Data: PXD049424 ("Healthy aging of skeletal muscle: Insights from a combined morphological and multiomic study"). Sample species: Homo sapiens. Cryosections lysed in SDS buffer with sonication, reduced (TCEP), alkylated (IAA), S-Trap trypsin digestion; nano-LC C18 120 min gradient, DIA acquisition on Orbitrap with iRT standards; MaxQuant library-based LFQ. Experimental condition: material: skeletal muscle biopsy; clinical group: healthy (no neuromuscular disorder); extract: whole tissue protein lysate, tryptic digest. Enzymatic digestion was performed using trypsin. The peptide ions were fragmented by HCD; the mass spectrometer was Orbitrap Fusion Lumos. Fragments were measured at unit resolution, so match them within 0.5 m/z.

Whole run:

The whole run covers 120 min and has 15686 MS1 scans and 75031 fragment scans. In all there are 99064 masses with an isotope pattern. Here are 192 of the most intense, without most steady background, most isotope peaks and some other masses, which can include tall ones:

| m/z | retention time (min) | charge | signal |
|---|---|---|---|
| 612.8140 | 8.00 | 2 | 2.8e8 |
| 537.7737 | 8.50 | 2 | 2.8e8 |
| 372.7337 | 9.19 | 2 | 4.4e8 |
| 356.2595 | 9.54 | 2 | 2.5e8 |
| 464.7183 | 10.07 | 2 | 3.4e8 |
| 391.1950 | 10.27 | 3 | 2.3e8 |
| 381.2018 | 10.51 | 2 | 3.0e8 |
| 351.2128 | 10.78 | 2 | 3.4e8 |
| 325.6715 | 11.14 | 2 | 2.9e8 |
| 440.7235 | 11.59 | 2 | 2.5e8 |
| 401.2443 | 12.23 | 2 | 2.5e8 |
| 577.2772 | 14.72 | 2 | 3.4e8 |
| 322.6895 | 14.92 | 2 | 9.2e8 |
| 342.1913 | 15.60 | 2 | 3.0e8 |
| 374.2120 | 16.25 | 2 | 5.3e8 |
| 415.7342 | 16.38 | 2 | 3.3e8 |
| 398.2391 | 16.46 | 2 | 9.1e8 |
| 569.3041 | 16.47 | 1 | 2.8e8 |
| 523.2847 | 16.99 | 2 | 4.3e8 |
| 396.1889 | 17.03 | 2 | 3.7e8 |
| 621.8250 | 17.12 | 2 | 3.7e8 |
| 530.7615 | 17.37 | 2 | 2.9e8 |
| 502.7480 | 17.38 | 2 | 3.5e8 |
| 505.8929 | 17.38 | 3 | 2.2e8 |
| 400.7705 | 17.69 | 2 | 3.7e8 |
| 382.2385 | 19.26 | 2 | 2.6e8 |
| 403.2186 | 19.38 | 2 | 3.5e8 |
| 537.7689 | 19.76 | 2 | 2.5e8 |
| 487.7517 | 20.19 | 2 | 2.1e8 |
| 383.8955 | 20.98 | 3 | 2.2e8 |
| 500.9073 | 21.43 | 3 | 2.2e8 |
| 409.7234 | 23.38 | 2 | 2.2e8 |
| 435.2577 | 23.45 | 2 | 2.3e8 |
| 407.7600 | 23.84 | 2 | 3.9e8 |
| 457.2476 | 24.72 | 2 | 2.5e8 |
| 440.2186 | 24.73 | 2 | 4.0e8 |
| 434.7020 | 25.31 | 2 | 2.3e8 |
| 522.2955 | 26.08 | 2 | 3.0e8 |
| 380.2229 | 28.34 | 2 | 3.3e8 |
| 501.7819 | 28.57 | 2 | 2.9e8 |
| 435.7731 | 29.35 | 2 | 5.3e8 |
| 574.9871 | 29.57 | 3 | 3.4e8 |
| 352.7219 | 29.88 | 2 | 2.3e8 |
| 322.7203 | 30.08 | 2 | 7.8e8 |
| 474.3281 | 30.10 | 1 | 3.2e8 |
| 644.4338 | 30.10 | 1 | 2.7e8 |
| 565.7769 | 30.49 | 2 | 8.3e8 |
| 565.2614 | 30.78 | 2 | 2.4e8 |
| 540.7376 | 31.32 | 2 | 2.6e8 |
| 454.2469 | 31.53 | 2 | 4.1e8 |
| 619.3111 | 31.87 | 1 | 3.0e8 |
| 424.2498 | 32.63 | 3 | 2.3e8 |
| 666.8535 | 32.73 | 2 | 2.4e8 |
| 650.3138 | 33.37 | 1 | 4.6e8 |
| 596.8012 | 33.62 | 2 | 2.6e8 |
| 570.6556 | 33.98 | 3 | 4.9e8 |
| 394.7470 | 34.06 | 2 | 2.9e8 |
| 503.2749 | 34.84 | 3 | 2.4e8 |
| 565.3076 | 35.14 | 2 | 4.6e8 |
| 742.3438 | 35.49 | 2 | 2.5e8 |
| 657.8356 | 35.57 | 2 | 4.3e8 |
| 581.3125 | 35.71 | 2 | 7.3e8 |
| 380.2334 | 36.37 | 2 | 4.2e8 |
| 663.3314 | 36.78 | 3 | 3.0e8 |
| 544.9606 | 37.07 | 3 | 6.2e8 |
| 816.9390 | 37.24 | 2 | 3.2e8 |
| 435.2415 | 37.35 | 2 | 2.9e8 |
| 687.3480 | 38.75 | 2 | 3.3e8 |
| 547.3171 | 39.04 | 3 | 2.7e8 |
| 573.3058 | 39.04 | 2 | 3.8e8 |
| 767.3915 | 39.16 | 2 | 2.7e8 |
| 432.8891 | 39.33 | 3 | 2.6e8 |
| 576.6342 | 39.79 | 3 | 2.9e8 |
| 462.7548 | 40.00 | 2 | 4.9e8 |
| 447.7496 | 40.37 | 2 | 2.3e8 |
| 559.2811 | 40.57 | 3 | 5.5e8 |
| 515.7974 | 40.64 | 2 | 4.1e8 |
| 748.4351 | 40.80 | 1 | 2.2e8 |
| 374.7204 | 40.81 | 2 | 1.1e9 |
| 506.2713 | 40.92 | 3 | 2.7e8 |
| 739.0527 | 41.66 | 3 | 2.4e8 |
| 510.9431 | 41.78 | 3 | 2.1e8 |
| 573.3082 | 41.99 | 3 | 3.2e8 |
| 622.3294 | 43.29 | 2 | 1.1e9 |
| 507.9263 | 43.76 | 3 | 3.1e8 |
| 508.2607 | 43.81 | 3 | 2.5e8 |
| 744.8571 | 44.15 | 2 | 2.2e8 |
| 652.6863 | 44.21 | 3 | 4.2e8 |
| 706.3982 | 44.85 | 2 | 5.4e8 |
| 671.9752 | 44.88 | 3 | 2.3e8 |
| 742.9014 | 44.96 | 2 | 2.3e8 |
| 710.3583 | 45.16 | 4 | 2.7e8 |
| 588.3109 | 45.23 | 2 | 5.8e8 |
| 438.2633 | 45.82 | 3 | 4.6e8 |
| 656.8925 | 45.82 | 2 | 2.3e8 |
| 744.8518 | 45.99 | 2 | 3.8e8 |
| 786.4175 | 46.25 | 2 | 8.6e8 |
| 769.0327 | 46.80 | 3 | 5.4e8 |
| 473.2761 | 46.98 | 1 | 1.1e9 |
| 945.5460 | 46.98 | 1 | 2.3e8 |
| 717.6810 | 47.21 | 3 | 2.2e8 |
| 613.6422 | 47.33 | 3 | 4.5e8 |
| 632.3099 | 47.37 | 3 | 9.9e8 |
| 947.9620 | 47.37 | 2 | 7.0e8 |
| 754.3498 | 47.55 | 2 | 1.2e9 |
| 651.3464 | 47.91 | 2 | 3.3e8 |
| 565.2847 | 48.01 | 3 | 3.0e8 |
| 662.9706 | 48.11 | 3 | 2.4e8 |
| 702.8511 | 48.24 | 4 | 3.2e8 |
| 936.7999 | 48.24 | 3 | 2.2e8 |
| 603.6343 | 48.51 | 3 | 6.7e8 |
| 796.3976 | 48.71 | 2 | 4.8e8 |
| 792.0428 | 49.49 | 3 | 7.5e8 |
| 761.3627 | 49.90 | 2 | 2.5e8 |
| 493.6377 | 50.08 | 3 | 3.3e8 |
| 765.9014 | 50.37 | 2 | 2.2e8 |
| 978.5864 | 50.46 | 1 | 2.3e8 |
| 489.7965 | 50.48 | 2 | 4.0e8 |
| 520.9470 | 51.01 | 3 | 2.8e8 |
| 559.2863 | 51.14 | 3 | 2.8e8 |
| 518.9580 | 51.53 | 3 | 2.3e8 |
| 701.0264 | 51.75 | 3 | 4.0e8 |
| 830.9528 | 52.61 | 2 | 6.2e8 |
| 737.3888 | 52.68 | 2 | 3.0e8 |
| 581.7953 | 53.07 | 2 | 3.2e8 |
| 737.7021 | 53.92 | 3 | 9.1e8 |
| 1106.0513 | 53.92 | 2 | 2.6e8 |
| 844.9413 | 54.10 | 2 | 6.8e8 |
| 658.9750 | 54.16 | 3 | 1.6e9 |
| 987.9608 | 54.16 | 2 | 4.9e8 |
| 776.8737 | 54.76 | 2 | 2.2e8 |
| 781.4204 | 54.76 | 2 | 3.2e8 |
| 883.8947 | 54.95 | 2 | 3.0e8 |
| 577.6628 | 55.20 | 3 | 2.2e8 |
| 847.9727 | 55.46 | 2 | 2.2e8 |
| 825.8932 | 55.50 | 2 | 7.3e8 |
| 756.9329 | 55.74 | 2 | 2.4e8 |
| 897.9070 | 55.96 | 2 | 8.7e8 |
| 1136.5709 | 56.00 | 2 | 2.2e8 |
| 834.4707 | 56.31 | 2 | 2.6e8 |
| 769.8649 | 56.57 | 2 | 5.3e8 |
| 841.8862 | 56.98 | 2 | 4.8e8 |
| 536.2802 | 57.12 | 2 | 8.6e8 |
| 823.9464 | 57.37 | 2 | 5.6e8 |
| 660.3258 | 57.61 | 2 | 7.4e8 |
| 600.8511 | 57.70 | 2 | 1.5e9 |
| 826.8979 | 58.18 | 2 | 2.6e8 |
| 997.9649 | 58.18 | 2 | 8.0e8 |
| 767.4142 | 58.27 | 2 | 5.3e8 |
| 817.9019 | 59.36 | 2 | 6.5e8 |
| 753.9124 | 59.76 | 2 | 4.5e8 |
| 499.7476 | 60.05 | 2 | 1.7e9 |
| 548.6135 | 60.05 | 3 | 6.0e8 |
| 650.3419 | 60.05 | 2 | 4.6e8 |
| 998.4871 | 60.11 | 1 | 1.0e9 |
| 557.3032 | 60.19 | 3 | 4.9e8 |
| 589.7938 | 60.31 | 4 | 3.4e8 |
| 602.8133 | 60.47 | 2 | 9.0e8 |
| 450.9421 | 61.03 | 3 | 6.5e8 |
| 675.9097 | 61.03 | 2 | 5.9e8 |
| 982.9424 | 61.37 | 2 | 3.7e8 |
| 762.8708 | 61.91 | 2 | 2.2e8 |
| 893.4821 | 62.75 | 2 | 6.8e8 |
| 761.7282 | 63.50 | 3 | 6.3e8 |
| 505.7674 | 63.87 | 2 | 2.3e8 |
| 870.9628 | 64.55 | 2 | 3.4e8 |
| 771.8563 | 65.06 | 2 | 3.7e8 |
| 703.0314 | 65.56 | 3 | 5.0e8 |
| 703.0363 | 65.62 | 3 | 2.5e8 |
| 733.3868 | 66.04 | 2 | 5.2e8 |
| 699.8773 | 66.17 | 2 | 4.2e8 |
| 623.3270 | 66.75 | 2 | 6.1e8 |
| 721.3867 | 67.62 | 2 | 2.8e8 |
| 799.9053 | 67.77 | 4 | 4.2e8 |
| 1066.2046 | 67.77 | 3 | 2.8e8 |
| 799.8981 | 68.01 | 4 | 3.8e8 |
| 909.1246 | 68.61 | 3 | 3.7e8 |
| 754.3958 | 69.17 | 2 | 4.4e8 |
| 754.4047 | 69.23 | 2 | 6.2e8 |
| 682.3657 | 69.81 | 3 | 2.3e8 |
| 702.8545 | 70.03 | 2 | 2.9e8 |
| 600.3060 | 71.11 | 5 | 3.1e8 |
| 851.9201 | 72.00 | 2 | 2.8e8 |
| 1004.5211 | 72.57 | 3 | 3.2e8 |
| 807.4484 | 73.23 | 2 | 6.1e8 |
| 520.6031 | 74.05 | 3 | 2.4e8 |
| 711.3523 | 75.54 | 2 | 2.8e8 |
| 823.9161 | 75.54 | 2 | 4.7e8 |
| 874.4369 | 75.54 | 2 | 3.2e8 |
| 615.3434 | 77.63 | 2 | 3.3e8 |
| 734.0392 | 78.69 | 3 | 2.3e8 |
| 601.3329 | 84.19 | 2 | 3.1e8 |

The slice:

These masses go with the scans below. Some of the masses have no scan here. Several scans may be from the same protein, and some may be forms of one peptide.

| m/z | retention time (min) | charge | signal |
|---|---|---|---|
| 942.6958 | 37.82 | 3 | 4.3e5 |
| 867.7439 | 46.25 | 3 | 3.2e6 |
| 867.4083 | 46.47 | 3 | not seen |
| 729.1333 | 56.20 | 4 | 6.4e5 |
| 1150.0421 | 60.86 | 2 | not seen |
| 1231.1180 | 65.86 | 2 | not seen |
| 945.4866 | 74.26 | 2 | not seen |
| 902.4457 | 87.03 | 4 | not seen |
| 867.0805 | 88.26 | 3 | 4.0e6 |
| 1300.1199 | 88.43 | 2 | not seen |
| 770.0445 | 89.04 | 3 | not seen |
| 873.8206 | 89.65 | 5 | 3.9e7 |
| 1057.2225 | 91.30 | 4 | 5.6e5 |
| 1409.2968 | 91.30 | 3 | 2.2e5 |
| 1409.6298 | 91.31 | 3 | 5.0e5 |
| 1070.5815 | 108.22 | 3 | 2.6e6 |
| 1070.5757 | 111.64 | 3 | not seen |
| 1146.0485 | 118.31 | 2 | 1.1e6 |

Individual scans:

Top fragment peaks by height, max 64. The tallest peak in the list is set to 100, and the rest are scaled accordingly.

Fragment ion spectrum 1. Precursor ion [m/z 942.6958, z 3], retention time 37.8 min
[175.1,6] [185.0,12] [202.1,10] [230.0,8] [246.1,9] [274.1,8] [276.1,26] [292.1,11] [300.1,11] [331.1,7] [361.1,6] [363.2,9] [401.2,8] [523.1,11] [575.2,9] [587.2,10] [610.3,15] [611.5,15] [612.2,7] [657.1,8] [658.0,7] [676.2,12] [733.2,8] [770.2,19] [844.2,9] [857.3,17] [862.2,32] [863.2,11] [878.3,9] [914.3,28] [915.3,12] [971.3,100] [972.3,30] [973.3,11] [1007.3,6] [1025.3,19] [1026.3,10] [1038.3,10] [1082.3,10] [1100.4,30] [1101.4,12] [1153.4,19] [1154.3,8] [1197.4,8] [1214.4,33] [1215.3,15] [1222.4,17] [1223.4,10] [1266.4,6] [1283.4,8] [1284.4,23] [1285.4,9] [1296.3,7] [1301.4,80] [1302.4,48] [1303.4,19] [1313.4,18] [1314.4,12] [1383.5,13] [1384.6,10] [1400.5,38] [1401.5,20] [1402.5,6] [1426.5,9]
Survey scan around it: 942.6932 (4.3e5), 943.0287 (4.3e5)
Matched peaks: 175.1 is y1 +R; 276.1 is y2 +T; 363.2 is y3 +S; 523.1 is y4 +C[Carbamidomethyl]; 610.3 is y5 +S; 770.2 is y6 +C[Carbamidomethyl]; 857.3 is y7 +S; 914.3 is y8 +G; 971.3 is y9 +G; 1100.4 is y10 +E; 1214.4 is y11 +N; 1301.4 is y12 +S; 1400.5 is y13 +V; 575.2 is b5; 676.2 is b6 +T; 733.2 is b7 +G; 862.2 is b8 +E; 1025.3 is b9 +Y; 1153.4 is b10 +Q; 1313.4 is b11 +C[Carbamidomethyl]; 657.1 is b11(2+); 1426.5 is b12 +I; 1082.3 is y10-H2O; 1197.4 is y11-NH3; 1283.4 is y12-H2O; 1284.4 is y12-NH3; 1383.5 is y13-NH3; 844.2 is b8-H2O; 1007.3 is b9-H2O; 1296.3 is b11-NH3; 863.2 is b8 13C; 915.3 is y8 13C; 972.3 is y9 13C; 1026.3 is b9 13C; 1101.4 is y10 13C; 1154.3 is b10 13C; 1215.3 is y11 13C; 1285.4 is y12-NH3 13C; 1302.4 is y12 13C; 1314.4 is b11 13C; 1384.6 is y13-NH3 13C; 1401.5 is y13 13C
Interpretation: C[Carbamidomethyl]DPSDTGEYQC[Carbamidomethyl]IVSNEGGSC[Carbamidomethyl]SC[Carbamidomethyl]STR, probability 0.99

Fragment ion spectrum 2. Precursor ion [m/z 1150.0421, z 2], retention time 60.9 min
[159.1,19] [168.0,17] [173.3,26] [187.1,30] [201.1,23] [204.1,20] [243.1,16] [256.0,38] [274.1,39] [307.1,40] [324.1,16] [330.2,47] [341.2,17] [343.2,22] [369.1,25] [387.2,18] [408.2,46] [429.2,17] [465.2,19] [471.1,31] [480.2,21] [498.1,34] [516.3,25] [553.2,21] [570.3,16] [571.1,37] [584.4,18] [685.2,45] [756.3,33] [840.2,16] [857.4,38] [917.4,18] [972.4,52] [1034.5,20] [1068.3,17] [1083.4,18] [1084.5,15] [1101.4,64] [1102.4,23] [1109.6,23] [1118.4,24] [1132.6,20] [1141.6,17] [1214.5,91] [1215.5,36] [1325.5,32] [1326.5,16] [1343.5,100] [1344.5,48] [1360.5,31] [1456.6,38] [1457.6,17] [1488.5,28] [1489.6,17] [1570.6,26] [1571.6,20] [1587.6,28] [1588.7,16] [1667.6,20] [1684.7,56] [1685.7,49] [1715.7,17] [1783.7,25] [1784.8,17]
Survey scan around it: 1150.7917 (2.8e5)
Matched peaks: 307.1 is y2 +C[Carbamidomethyl]K; 408.2 is y3 +T; 571.1 is y4 +Y; 685.2 is y5 +N; 756.3 is y6 +A; 857.4 is y7 +T; 972.4 is y8 +D; 1101.4 is y9 +E; 1214.5 is y10 +L; 1343.5 is y11 +E; 1456.6 is y12 +L; 1570.6 is y13 +N; 1684.7 is y14 +N; 1783.7 is y15 +V; 187.1 is b2 +SV; 274.1 is b3 +S; 387.2 is b4 +L; 516.3 is b5 +E; 553.2 is y4-H2O; 840.2 is y7-NH3; 1083.4 is y9-H2O; 1667.6 is y14-NH3; 256.0 is b3-H2O; 369.1 is b4-H2O; 159.1 is a2; 1084.5 is y9-H2O 13C; 1102.4 is y9 13C; 1215.5 is y10 13C; 1344.5 is y11 13C; 1457.6 is y12 13C; 1571.6 is y13 13C; 1685.7 is y14 13C; 1784.8 is y15 13C
Interpretation: SVSLEVNNLELEDTANYTC[Carbamidomethyl]K, probability 0.99

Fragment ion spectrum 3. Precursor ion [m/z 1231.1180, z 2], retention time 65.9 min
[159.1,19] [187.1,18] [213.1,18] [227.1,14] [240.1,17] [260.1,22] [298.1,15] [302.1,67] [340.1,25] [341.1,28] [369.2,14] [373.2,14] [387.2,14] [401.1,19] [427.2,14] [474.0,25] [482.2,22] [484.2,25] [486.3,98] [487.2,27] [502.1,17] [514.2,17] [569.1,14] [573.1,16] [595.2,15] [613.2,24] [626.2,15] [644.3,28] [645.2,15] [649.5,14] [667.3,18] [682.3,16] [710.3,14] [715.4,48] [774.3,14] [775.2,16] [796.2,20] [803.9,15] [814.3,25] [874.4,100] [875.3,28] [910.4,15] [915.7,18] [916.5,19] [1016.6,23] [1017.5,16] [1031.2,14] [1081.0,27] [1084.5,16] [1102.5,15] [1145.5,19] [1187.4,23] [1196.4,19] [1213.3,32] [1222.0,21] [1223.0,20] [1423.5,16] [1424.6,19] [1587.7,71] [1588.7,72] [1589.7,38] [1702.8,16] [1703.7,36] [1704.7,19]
Matched peaks: 260.1 is y2 +LK; 486.3 is y4 +PE; 644.3 is y6 +GT; 715.4 is y7 +A; 814.3 is y8 +V; 1016.6 is y10 +CV; 1145.5 is y11 +E; 1587.7 is y15; 1702.8 is y16 +D; 1031.2 is y19(2+) +TEK; 1081.0 is y20(2+) +V; 187.1 is b2 +SV; 302.1 is b3 +D; 401.1 is b4 +V; 502.1 is b5 +T; 874.4 is b8 +EKD; 1102.5 is b10 +PM; 626.2 is y6-H2O; 484.2 is b5-H2O; 613.2 is b6-H2O; 1084.5 is b10-H2O; 159.1 is a2; 373.2 is a4; 1222.0 is prec-H2O(2+); 487.2 is y4 13C; 645.2 is y6 13C; 875.3 is b8 13C; 1017.5 is y10 13C; 1588.7 is y15 13C
Interpretation: SVDVTEKDPMTLECVVAGTPELK, probability 0.99

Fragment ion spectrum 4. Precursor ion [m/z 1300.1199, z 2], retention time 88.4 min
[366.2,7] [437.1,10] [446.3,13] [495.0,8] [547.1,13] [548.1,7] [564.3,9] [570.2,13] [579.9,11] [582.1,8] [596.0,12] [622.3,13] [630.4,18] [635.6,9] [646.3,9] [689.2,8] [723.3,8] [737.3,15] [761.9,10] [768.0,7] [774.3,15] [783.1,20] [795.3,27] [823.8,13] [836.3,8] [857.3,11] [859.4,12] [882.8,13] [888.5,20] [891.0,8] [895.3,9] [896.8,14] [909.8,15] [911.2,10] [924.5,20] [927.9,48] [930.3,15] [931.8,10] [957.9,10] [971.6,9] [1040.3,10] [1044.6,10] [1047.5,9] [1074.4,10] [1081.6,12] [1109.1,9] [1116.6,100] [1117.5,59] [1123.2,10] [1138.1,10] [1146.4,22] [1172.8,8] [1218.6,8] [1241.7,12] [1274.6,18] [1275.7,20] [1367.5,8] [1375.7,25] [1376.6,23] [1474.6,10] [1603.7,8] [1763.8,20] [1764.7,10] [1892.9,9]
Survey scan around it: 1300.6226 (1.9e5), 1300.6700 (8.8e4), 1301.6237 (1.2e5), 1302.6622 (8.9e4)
Matched peaks: 446.3 is y3 +WLK; 547.1 is y4 +T; 646.3 is y5 +V; 1116.6 is y9; 1274.6 is y11 +GT; 1375.7 is y12 +T; 1603.7 is y14 +EV; 1763.8 is y15 +C[Carbamidomethyl]; 1892.9 is y16 +E; 1218.6 is y21(2+); 366.2 is b3 +YSD; 836.3 is b7; 689.2 is b6-H2O; 1117.5 is y9 13C; 1376.6 is y12 13C; 1764.7 is y15 13C
Interpretation: YSDVELEC[Carbamidomethyl]EVTGTPPFEVTWLK, probability 0.99

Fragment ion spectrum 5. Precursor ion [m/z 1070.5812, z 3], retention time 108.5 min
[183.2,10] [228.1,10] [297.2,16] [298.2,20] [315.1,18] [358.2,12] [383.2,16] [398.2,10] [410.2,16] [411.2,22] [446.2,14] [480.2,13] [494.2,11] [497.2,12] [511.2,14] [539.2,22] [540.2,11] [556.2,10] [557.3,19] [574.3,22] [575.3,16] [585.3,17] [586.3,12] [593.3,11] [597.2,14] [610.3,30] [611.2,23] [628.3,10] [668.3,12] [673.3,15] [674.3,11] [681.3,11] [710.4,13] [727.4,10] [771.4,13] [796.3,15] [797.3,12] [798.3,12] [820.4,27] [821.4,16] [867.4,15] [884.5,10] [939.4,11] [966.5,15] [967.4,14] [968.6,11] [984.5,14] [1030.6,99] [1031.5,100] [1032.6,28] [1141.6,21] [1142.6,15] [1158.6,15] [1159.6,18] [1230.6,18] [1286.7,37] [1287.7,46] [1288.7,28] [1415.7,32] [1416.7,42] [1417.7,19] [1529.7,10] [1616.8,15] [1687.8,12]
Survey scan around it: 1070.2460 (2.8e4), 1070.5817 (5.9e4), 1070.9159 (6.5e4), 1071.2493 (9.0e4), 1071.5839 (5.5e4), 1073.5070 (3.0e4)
Matched peaks: 446.2 is y3 +WLK; 574.3 is y4 +Q; 673.3 is y5 +V; 820.4 is y6 +F; 1030.6 is y8 +PI; 1159.6 is y9 +Q[Deamidated]; 1230.6 is y10 +A; 1287.7 is y11 +G; 1416.7 is y12 +E; 1529.7 is y13 +I; 1616.8 is y14 +S; 1687.8 is y15 +A; 228.1 is b2 +LN; 315.1 is b3 +S; 628.3 is b6 +LTV; 727.4 is b7 +V; 984.5 is b10 +AGE; 556.2 is y4-H2O; 557.3 is y4-NH3; 1141.6 is y9-H2O; 297.2 is b3-H2O; 298.2 is b3-NH3; 410.2 is b4-H2O; 511.2 is b5-H2O; 610.3 is b6-H2O; 710.4 is b7-NH3; 966.5 is b10-H2O; 411.2 is b4-NH3 or y6(2+); 821.4 is y6 13C; 1288.7 is y11 13C; 1417.7 is y12 13C
Interpretation: LNSLTVVAGEPAELQASIEGAQ[Deamidated]PIFVQWLK, probability 0.50 or LNSLTVVAGEPAELQASIEGAQPIFVQ[Deamidated]WLK, probability 0.25 or LNSLTVVAGEPAELQASIEGAQPIFVQWLK with an M+1 precursor, probability 0.05

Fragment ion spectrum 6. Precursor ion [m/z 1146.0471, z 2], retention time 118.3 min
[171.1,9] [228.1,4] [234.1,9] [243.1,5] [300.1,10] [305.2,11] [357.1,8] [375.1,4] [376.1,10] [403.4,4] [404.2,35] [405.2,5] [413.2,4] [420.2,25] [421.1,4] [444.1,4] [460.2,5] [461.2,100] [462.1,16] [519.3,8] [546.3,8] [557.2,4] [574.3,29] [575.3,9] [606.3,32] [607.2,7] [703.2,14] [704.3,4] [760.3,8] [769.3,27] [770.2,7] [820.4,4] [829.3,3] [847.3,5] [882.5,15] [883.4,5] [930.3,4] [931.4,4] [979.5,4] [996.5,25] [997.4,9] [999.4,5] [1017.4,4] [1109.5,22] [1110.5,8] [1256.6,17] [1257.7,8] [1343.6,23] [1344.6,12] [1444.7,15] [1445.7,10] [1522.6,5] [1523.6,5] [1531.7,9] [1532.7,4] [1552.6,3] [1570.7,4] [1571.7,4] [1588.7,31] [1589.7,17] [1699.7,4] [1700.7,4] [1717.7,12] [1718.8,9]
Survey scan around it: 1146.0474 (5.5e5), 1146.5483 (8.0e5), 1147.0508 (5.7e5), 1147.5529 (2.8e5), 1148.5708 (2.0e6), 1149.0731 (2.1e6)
Matched peaks: 234.1 is y2 +SK; 305.2 is y3 +A; 420.2 is y4 +D; 519.3 is y5 +V; 606.3 is y6 +S; 769.3 is y7 +Y; 882.5 is y8 +L; 996.5 is y9 +N; 1109.5 is y10 +L; 1256.6 is y11 +F; 1343.6 is y12 +S; 1444.7 is y13 +T; 1531.7 is y14 +S; 1588.7 is y15 +G; 1717.7 is y16 +E; 404.2 is b3 +C[Pyro-carbamidomethyl]FI; 461.2 is b4 +G; 574.3 is b5 +L; 703.2 is b6 +E; 760.3 is b7 +G; 847.3 is b8 +S; 1522.6 is b14; 979.5 is y9-NH3; 1570.7 is y15-H2O; 1699.7 is y16-H2O; 557.2 is b5-NH3; 829.3 is b8-H2O; 930.3 is b9-H2O; 1017.4 is b10-H2O; 376.1 is a3; 546.3 is a5; 405.2 is b3 13C; 421.1 is y4 13C; 462.1 is b4 13C; 575.3 is b5 13C; 607.2 is y6 13C; 704.3 is b6 13C; 770.2 is y7 13C; 883.4 is y8 13C; 997.4 is y9 13C; 1110.5 is y10 13C; 1257.7 is y11 13C; 1344.6 is y12 13C; 1445.7 is y13 13C; 1523.6 is b14 13C; 1532.7 is y14 13C; 1589.7 is y15 13C; 1718.8 is y16 13C
Interpretation: C[Pyro-carbamidomethyl]FIGLEGSTSFLNLYSVDASK, probability 0.70

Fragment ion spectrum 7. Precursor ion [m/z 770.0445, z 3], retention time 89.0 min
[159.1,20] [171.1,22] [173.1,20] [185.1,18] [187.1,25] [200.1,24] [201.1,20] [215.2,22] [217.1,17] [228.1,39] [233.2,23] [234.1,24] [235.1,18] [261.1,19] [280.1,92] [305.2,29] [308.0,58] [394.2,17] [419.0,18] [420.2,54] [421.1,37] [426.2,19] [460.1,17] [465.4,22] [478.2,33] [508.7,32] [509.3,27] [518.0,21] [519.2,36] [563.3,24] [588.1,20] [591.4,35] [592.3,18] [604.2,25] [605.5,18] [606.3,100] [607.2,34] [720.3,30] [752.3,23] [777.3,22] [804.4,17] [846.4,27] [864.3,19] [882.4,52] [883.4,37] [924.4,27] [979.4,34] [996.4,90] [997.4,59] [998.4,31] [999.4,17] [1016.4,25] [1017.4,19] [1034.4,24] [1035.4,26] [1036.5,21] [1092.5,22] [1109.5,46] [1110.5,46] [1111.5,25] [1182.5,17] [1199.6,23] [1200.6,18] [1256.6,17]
Matched peaks: 234.1 is y2 +SK; 305.2 is y3 +A; 420.2 is y4 +D; 519.2 is y5 +V; 606.3 is y6 +S; 882.4 is y8 +LY; 996.4 is y9 +N; 1109.5 is y10 +L; 1256.6 is y11 +F; 308.0 is b2 +C[Carbamidomethyl]F; 478.2 is b4 +IG; 720.3 is b6 +LE; 777.3 is b7 +G; 864.3 is b8 +S; 1199.6 is b11 +TSF; 217.1 is y2-NH3; 1092.5 is y10-NH3; 460.1 is b4-H2O; 846.4 is b8-H2O; 1034.4 is b10-H2O; 280.1 is a2; 563.3 is a5; 591.4 is b11-H2O(2+) or b5; 607.2 is y6 13C; 883.4 is y8 13C; 997.4 is y9 13C; 1200.6 is b11 13C
Interpretation: C[Carbamidomethyl]FIGLEGSTSFLNLYSVDASK, probability 0.99

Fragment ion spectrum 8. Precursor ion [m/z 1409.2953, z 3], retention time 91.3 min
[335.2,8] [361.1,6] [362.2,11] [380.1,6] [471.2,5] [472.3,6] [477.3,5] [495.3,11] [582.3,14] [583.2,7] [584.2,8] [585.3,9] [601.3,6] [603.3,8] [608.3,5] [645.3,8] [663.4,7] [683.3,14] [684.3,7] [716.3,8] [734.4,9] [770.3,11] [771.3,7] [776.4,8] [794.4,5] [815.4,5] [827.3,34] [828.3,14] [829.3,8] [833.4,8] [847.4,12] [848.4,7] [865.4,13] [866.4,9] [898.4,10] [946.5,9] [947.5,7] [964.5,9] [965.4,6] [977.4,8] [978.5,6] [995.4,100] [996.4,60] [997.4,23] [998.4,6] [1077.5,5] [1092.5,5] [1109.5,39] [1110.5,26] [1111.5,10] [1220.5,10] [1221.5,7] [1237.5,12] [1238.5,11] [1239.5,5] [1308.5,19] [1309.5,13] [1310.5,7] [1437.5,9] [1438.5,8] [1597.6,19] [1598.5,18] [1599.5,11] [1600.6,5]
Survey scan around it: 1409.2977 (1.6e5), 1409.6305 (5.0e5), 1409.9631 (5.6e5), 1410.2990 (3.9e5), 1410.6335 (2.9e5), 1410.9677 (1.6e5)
Matched peaks: 335.2 is y3 +STK; 495.3 is y4 +C[Carbamidomethyl]; 582.3 is y5 +S; 683.3 is y6 +T; 770.3 is y7 +S; 827.3 is y8 +G; 898.4 is y9 +A; 995.4 is y10 +P; 1109.5 is y11 +N; 1237.5 is y12 +Q; 1308.5 is y13 +A; 1437.5 is y14 +E; 1597.6 is y15 +C[Carbamidomethyl]; 380.1 is b3 +MTF; 608.3 is b5 +ID; 794.4 is b7 +SV; 865.4 is b8 +A; 964.5 is b9 +V; 1077.5 is b10 +I; 477.3 is y4-H2O; 977.4 is y10-H2O; 1092.5 is y11-NH3; 1220.5 is y12-NH3; 362.2 is b3-H2O; 776.4 is b7-H2O; 847.4 is b8-H2O; 946.5 is b9-H2O; 583.2 is y5 13C; 684.3 is y6 13C; 771.3 is y7 13C; 828.3 is y8 13C; 848.4 is b8-H2O 13C; 866.4 is b8 13C; 965.4 is b9 13C; 996.4 is y10 13C; 1110.5 is y11 13C; 1221.5 is y12-NH3 13C; 1238.5 is y12 13C; 1309.5 is y13 13C; 1438.5 is y14 13C; 1598.5 is y15 13C
Interpretation: MTFIDSVAVIQMNNLSTEDSGDFIC[Carbamidomethyl]EAQNPAGSTSC[Carbamidomethyl]STK, probability 0.99

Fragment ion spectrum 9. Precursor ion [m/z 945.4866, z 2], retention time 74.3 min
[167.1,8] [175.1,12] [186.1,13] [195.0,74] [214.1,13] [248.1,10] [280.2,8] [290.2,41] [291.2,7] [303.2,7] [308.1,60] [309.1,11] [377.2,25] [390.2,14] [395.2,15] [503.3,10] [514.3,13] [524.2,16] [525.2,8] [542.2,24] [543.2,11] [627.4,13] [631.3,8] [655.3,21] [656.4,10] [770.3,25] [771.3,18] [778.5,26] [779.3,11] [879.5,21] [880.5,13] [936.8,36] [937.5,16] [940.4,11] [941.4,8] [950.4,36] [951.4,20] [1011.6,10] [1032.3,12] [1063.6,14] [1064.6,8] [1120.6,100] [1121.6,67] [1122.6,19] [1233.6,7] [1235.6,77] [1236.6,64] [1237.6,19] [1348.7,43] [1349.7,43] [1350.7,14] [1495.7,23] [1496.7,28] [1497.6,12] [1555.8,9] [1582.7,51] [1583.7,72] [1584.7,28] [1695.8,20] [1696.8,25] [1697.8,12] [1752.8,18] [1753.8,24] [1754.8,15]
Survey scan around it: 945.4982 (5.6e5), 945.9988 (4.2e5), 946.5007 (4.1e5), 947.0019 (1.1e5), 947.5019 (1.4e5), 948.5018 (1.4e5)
Matched peaks: 175.1 is y1 +R; 303.2 is y3 +GA; 390.2 is y4 +S; 503.3 is y5 +I; 631.3 is y6 +Q; 778.5 is y7 +F; 879.5 is y8 +T; 950.4 is y9 +A; 1063.6 is y10 +L; 1120.6 is y11 +G; 1235.6 is y12 +D; 1348.7 is y13 +I; 1495.7 is y14 +F; 1582.7 is y15 +S; 1695.8 is y16 +I; 1752.8 is y17 +G; 195.0 is b2 +HG; 308.1 is b3 +I; 395.2 is b4 +S; 542.2 is b5 +F; 655.3 is b6 +I; 770.3 is b7 +D; 940.4 is b9 +GL; 1011.6 is b10 +A; 290.2 is b3-H2O; 524.2 is b5-H2O; 167.1 is a2; 280.2 is a3; 514.3 is a5; 627.4 is a6; 936.8 is prec-H2O(2+); 543.2 is b5 13C; 656.4 is b6 13C; 779.3 is y7 13C; 880.5 is y8 13C; 951.4 is y9 13C; 1064.6 is y10 13C; 1121.6 is y11 13C; 1236.6 is y12 13C; 1349.7 is y13 13C; 1696.8 is y16 13C; 1753.8 is y17 13C
Interpretation: HGISFIDGLATFQISGAR, probability 0.90

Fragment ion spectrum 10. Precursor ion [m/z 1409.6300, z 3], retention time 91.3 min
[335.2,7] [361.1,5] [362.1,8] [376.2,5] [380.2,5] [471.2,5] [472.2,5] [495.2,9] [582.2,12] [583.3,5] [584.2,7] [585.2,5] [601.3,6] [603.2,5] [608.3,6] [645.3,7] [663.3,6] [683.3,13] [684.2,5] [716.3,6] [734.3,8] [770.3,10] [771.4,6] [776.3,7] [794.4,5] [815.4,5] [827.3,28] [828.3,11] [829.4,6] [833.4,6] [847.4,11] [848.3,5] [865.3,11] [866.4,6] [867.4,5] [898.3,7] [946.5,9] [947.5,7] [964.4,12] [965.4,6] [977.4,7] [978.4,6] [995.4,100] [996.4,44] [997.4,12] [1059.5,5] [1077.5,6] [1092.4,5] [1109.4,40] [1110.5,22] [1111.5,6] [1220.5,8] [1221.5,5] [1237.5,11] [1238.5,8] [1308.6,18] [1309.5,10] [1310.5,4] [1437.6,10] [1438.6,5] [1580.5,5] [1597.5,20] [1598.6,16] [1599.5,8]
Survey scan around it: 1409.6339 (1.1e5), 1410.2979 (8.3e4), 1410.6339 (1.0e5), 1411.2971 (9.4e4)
Matched peaks: 335.2 is y3 +STK; 495.2 is y4 +C[Carbamidomethyl]; 582.2 is y5 +S; 683.3 is y6 +T; 770.3 is y7 +S; 827.3 is y8 +G; 898.3 is y9 +A; 995.4 is y10 +P; 1109.4 is y11 +N; 1237.5 is y12 +Q; 1308.6 is y13 +A; 1437.6 is y14 +E; 1597.5 is y15 +C[Carbamidomethyl]; 380.2 is b3 +MTF; 608.3 is b5 +ID; 794.4 is b7 +SV; 865.3 is b8 +A; 964.4 is b9 +V; 1077.5 is b10 +I; 977.4 is y10-H2O; 1092.4 is y11-NH3; 1220.5 is y12-NH3; 1580.5 is y15-NH3; 362.1 is b3-H2O; 776.3 is b7-H2O; 847.4 is b8-H2O; 946.5 is b9-H2O; 583.3 is y5 13C; 684.2 is y6 13C; 771.4 is y7 13C; 828.3 is y8 13C; 848.3 is b8-H2O 13C; 866.4 is b8 13C; 947.5 is b9-H2O 13C; 965.4 is b9 13C; 996.4 is y10 13C; 1110.5 is y11 13C; 1221.5 is y12-NH3 13C; 1238.5 is y12 13C; 1309.5 is y13 13C; 1438.6 is y14 13C; 1598.6 is y15 13C
Interpretation: MTFIDSVAVIQMNNLSTEDSGDFIC[Carbamidomethyl]EAQNPAGSTSC[Carbamidomethyl]STK with an M+1 precursor, probability 0.85 or MTFIDSVAVIQMNNLSTEDSGDFIC[Carbamidomethyl]EAQN[Deamidated]PAGSTSC[Carbamidomethyl]STK, probability 0.05

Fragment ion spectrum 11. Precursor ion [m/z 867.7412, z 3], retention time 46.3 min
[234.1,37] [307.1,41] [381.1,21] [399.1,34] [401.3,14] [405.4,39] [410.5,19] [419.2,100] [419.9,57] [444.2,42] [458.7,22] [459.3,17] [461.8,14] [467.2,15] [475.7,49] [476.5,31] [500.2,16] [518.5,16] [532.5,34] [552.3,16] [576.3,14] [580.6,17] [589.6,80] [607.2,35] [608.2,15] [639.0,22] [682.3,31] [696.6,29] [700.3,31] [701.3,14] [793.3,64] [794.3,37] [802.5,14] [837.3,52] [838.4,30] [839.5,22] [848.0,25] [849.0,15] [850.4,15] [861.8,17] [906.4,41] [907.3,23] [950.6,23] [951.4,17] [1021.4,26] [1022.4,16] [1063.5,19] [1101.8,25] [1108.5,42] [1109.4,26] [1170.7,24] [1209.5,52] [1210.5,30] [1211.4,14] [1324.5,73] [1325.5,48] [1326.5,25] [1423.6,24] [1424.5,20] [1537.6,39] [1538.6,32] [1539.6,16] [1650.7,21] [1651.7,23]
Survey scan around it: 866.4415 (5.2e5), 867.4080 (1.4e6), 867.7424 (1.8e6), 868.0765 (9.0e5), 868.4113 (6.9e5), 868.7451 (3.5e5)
Matched peaks: 307.1 is y2 +C[Carbamidomethyl]K; 444.2 is y3 +H; 607.2 is y4 +Y; 793.3 is y6 +GE; 906.4 is y7 +I; 1021.4 is y8 +D; 1108.5 is y9 +S; 1209.5 is y10 +T; 1324.5 is y11 +D; 1423.6 is y12 +V; 1651.7 is y14 +LN[Deamidated]; 1170.7 is y20(2+); 399.1 is b3 +NFH; 500.2 is b4 +T; 700.3 is b6 +SI; 837.3 is b7 +H; 419.2 is b7(2+); 950.6 is b8 +I; 475.7 is b8(2+); 1063.5 is b9 +L; 532.5 is b9(2+); 381.1 is b3-H2O; 682.3 is b6-H2O; 234.1 is a2; 861.8 is prec-H2O(3+); 608.2 is y4 13C; 701.3 is b6 13C; 794.3 is y6 13C; 838.4 is b7 13C; 907.3 is y7 13C; 1022.4 is y8 13C; 1109.4 is y9 13C; 1210.5 is y10 13C; 1325.5 is y11 13C; 1424.5 is y12 13C
Interpretation: NFHTSIHILN[Deamidated]VDTSDIGEYHC[Carbamidomethyl]K, probability 0.60 or NFHTSIHILNVDTSDIGEYHC[Carbamidomethyl]K with an M+1 precursor, probability 0.15

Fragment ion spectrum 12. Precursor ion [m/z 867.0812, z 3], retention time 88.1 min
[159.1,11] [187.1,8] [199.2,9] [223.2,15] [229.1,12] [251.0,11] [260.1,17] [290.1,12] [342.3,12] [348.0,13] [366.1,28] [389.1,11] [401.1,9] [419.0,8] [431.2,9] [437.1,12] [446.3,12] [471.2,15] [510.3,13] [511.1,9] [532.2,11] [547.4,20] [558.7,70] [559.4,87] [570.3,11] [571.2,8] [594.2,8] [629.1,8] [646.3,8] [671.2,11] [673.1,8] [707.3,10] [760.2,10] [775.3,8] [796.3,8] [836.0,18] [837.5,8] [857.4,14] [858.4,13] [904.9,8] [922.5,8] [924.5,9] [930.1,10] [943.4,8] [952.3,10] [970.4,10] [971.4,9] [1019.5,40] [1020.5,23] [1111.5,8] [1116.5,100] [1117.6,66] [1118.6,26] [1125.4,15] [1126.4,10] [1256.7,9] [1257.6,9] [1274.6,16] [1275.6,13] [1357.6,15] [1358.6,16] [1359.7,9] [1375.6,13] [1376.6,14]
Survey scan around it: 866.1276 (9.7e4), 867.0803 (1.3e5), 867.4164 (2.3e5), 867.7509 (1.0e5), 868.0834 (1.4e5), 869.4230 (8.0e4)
Same neutral mass as scan 4, in a different charge state and at about the same time. Shared peaks include that scan's b3, y3, y4, y5, y9, y11 and y12.
Matched peaks: 260.1 is y2 +LK; 446.3 is y3 +W; 547.4 is y4 +T; 646.3 is y5 +V; 775.3 is y6 +E; 922.5 is y7 +F; 1019.5 is y8 +P; 510.3 is y8(2+); 1116.5 is y9 +P; 558.7 is y9(2+); 1274.6 is y11 +GT; 1375.6 is y12 +T; 251.0 is b2 +YS; 366.1 is b3 +D; 594.2 is b5 +VE; 707.3 is b6 +L; 1125.4 is b9 +EC[Carbamidomethyl]E; 1357.6 is y12-H2O; 1358.6 is y12-NH3; 348.0 is b3-H2O; 437.1 is a4; 159.1 is Imm-W; 1020.5 is y8 13C; 1126.4 is b9 13C; 1275.6 is y11 13C; 1359.7 is y12-NH3 13C; 1376.6 is y12 13C
Interpretation: YSDVELEC[Carbamidomethyl]EVTGTPPFEVTWLK, probability 0.99

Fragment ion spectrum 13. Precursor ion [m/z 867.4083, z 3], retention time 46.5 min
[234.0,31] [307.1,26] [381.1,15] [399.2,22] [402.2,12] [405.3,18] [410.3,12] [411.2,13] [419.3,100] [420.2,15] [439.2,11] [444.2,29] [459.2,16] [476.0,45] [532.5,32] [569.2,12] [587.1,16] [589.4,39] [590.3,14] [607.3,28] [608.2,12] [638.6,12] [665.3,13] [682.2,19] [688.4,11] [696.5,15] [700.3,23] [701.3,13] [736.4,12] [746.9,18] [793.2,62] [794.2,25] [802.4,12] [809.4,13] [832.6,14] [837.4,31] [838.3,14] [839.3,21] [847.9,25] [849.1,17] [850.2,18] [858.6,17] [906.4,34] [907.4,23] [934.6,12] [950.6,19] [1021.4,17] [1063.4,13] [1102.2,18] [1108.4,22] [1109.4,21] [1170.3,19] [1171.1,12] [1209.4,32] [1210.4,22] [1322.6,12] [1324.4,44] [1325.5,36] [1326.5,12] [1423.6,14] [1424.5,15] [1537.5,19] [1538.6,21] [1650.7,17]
Matched peaks: 307.1 is y2 +C[Carbamidomethyl]K; 444.2 is y3 +H; 607.3 is y4 +Y; 736.4 is y5 +E; 793.2 is y6 +G; 906.4 is y7 +I; 1021.4 is y8 +D; 1108.4 is y9 +S; 1209.4 is y10 +T; 1324.4 is y11 +D; 1423.6 is y12 +V; 1537.5 is y13 +N; 1650.7 is y14 +L; 1170.3 is y20(2+); 399.2 is b3 +NFH; 587.1 is b5 +TS; 700.3 is b6 +I; 837.4 is b7 +H; 419.3 is b7(2+); 476.0 is b8(2+) +I; 1063.4 is b9 +L; 532.5 is b9(2+); 589.4 is b10(2+) +N; 696.5 is b12(2+) +VD; 746.9 is b13(2+) +T; 847.9 is b15(2+) +SD; 381.1 is b3-H2O; 569.2 is b5-H2O; 682.2 is b6-H2O; 234.0 is a2; 608.2 is y4 13C; 701.3 is b6 13C; 794.2 is y6 13C; 838.3 is b7 13C; 907.4 is y7 13C; 1210.4 is y10 13C; 1325.5 is y11 13C; 1424.5 is y12 13C; 1538.6 is y13 13C
Interpretation: NFHTSIHILNVDTSDIGEYHC[Carbamidomethyl]K, probability 0.99

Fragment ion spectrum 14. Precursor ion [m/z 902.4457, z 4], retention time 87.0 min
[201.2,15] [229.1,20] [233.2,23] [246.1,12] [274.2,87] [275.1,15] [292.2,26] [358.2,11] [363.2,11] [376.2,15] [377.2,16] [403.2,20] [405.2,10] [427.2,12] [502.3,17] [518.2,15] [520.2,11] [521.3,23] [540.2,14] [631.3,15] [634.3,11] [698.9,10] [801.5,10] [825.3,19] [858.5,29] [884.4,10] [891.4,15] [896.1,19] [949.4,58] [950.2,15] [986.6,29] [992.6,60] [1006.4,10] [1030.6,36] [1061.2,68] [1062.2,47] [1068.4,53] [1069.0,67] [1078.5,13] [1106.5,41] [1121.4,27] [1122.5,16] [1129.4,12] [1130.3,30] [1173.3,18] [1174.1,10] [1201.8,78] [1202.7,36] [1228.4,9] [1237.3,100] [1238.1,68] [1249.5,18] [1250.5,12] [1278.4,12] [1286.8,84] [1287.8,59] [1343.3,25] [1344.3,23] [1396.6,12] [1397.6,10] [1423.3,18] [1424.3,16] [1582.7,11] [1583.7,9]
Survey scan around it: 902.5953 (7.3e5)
Matched peaks: 363.2 is y3 +SEK; 521.3 is y5 +SA; 634.3 is y6 +I; 891.4 is y8 +QE; 1006.4 is y9 +D; 1121.4 is y10 +D; 1249.5 is y11 +K; 1396.6 is y12 +F; 698.9 is y12(2+); 1582.7 is y13 +W; 1061.2 is y18(2+); 1129.4 is y19(2+) +H; 1173.3 is y20(2+) +S; 1201.8 is y21(2+) +G; 801.5 is y21(3+); 1237.3 is y22(2+) +A; 825.3 is y22(3+); 1286.8 is y23(2+) +V; 858.5 is y23(3+); 1343.3 is y24(2+) +I; 896.1 is y24(3+); 992.6 is y26(3+) +EC[Carbamidomethyl]; 1068.4 is y28(3+) +DL; 292.2 is b3 +GSF; 405.2 is b4 +I; 520.2 is b5 +D; 274.2 is b3-H2O; 502.3 is b5-H2O; 377.2 is a4; 949.4 is y25(3+) or b18(2+); 1122.5 is y10 13C; 1250.5 is y11 13C; 1397.6 is y12 13C
Interpretation: GSFIDLEC[Carbamidomethyl]IVAGSHPISIQWFKDDQEISASEK, probability 0.99

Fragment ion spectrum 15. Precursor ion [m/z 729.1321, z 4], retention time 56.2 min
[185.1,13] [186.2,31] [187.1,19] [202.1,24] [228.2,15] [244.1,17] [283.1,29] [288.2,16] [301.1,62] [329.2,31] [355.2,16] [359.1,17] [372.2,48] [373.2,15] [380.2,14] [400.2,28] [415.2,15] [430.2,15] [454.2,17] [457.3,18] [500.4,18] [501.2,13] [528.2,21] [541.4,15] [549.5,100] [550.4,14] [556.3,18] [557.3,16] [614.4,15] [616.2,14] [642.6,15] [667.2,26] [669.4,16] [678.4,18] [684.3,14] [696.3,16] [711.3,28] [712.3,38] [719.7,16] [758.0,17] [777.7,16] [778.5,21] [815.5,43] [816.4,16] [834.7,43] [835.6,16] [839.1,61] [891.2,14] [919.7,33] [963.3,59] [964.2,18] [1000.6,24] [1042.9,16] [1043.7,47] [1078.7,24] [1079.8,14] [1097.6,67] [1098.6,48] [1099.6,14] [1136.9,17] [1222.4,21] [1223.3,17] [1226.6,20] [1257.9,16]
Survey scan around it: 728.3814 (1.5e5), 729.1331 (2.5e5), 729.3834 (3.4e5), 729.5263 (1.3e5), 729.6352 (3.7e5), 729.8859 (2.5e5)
Matched peaks: 329.2 is y3 +PGR; 457.3 is y4 +K; 556.3 is y5 +V; 669.4 is y6 +L; 1000.6 is y9 +PSF; 1097.6 is y10 +P; 549.5 is y10(2+); 1226.6 is y11 +E; 834.7 is y15(2+); 891.2 is y16(2+) +I; 919.7 is y17(2+) +G; 963.3 is y18(2+) +S; 642.6 is y18(3+); 1042.9 is y19(2+) +C[Carbamidomethyl]; 1078.7 is y20(2+) +A; 719.7 is y20(3+); 758.0 is y21(3+) +D; 1222.4 is y23(2+) +GD; 815.5 is y23(3+); 1257.9 is y24(2+) +A; 839.1 is y24(3+); 301.1 is b3 +VSN; 400.2 is b4 +V; 528.2 is b6 +AG; 283.1 is b3-H2O; 454.2 is b5-NH3; 372.2 is a4; 1098.6 is y10 13C
Interpretation: VSNVAGDDAC[Carbamidomethyl]SGILTVKEPPSFLVKPGR, probability 0.99

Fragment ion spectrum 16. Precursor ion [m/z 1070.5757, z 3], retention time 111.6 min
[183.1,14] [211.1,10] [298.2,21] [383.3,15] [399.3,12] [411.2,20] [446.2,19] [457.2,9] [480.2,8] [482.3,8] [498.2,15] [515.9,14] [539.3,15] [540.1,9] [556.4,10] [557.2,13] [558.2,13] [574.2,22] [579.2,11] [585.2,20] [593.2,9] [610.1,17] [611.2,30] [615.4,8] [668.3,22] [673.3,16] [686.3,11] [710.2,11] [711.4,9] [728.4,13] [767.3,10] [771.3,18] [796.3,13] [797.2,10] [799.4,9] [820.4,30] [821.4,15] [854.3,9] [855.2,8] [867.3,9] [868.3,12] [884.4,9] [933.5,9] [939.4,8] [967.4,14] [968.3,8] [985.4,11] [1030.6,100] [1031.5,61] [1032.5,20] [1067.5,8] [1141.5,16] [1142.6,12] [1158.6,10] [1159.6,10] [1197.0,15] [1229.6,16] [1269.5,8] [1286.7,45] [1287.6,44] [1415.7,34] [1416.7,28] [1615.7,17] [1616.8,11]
Matched peaks: 446.2 is y3 +WLK; 574.2 is y4 +Q; 673.3 is y5 +V; 820.4 is y6 +F; 933.5 is y7 +I; 1030.6 is y8 +P; 515.9 is y8(2+); 1158.6 is y9 +Q; 1229.6 is y10 +A; 615.4 is y10(2+); 1286.7 is y11 +G; 1415.7 is y12 +E; 1615.7 is y14 +SI; 728.4 is b7; 799.4 is b8 +A; 985.4 is b10 +GE; 556.4 is y4-H2O; 211.1 is b2-H2O; 611.2 is b6-H2O; 967.4 is b10-H2O; 821.4 is y6 13C; 968.3 is b10-H2O 13C; 1031.5 is y8 13C; 1287.6 is y11 13C; 1416.7 is y12 13C; 1616.8 is y14 13C
Interpretation: LN[Deamidated]SLTVVAGEPAELQASIEGAQPIFVQWLK, probability 0.80

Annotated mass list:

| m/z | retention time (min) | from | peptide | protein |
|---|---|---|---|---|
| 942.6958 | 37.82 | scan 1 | C[Carbamidomethyl]DPSDTGEYQC[Carbamidomethyl]IVSNEGGSC[Carbamidomethyl]SC[Carbamidomethyl]STR | TTN |
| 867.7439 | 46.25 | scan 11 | NFHTSIHILN[Deamidated]VDTSDIGEYHC[Carbamidomethyl]K (uncertain) | TTN, if the peptide is right |
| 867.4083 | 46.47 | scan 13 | NFHTSIHILNVDTSDIGEYHC[Carbamidomethyl]K | TTN |
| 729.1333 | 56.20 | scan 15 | VSNVAGDDAC[Carbamidomethyl]SGILTVKEPPSFLVKPGR | TTN |
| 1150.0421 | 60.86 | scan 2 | SVSLEVNNLELEDTANYTC[Carbamidomethyl]K | TTN |
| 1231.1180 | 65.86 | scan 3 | SVDVTEKDPMTLECVVAGTPELK | TTN |
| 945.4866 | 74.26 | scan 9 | HGISFIDGLATFQISGAR | TTN |
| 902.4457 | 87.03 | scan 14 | GSFIDLEC[Carbamidomethyl]IVAGSHPISIQWFKDDQEISASEK | TTN |
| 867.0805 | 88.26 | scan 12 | YSDVELEC[Carbamidomethyl]EVTGTPPFEVTWLK | TTN |
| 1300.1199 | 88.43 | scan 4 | YSDVELEC[Carbamidomethyl]EVTGTPPFEVTWLK | TTN |
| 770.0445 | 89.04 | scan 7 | C[Carbamidomethyl]FIGLEGSTSFLNLYSVDASK | TTN |
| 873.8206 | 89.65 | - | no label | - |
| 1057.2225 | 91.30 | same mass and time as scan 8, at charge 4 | MTFIDSVAVIQMNNLSTEDSGDFIC[Carbamidomethyl]EAQNPAGSTSC[Carbamidomethyl]STK | TTN |
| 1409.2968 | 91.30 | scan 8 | MTFIDSVAVIQMNNLSTEDSGDFIC[Carbamidomethyl]EAQNPAGSTSC[Carbamidomethyl]STK | TTN |
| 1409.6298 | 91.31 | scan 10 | MTFIDSVAVIQMNNLSTEDSGDFIC[Carbamidomethyl]EAQNPAGSTSC[Carbamidomethyl]STK with an M+1 precursor | TTN |
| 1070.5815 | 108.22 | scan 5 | LNSLTVVAGEPAELQASIEGAQ[Deamidated]PIFVQWLK (modification uncertain) | TTN |
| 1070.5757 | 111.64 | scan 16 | LN[Deamidated]SLTVVAGEPAELQASIEGAQPIFVQWLK (uncertain) | TTN, if the peptide is right |
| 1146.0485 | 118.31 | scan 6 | C[Pyro-carbamidomethyl]FIGLEGSTSFLNLYSVDASK (uncertain) | TTN, if the peptide is right |

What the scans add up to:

- Scans 1, 2, 3, 4, 5, 7, 8, 9, 10, 12, 13, 14 and 15: 11 peptides of Titin (TTN, Q8WZ42). These scans cover residues 5616-5647, 5835-5852, 5896-5917, 5944-5968, 6076-6098, 6218-6265, 6303-6323, 6399-6437, 6496-6517 and 6543-6572 of its 34350 residues. Scans 6, 11 and 16 may belong here too.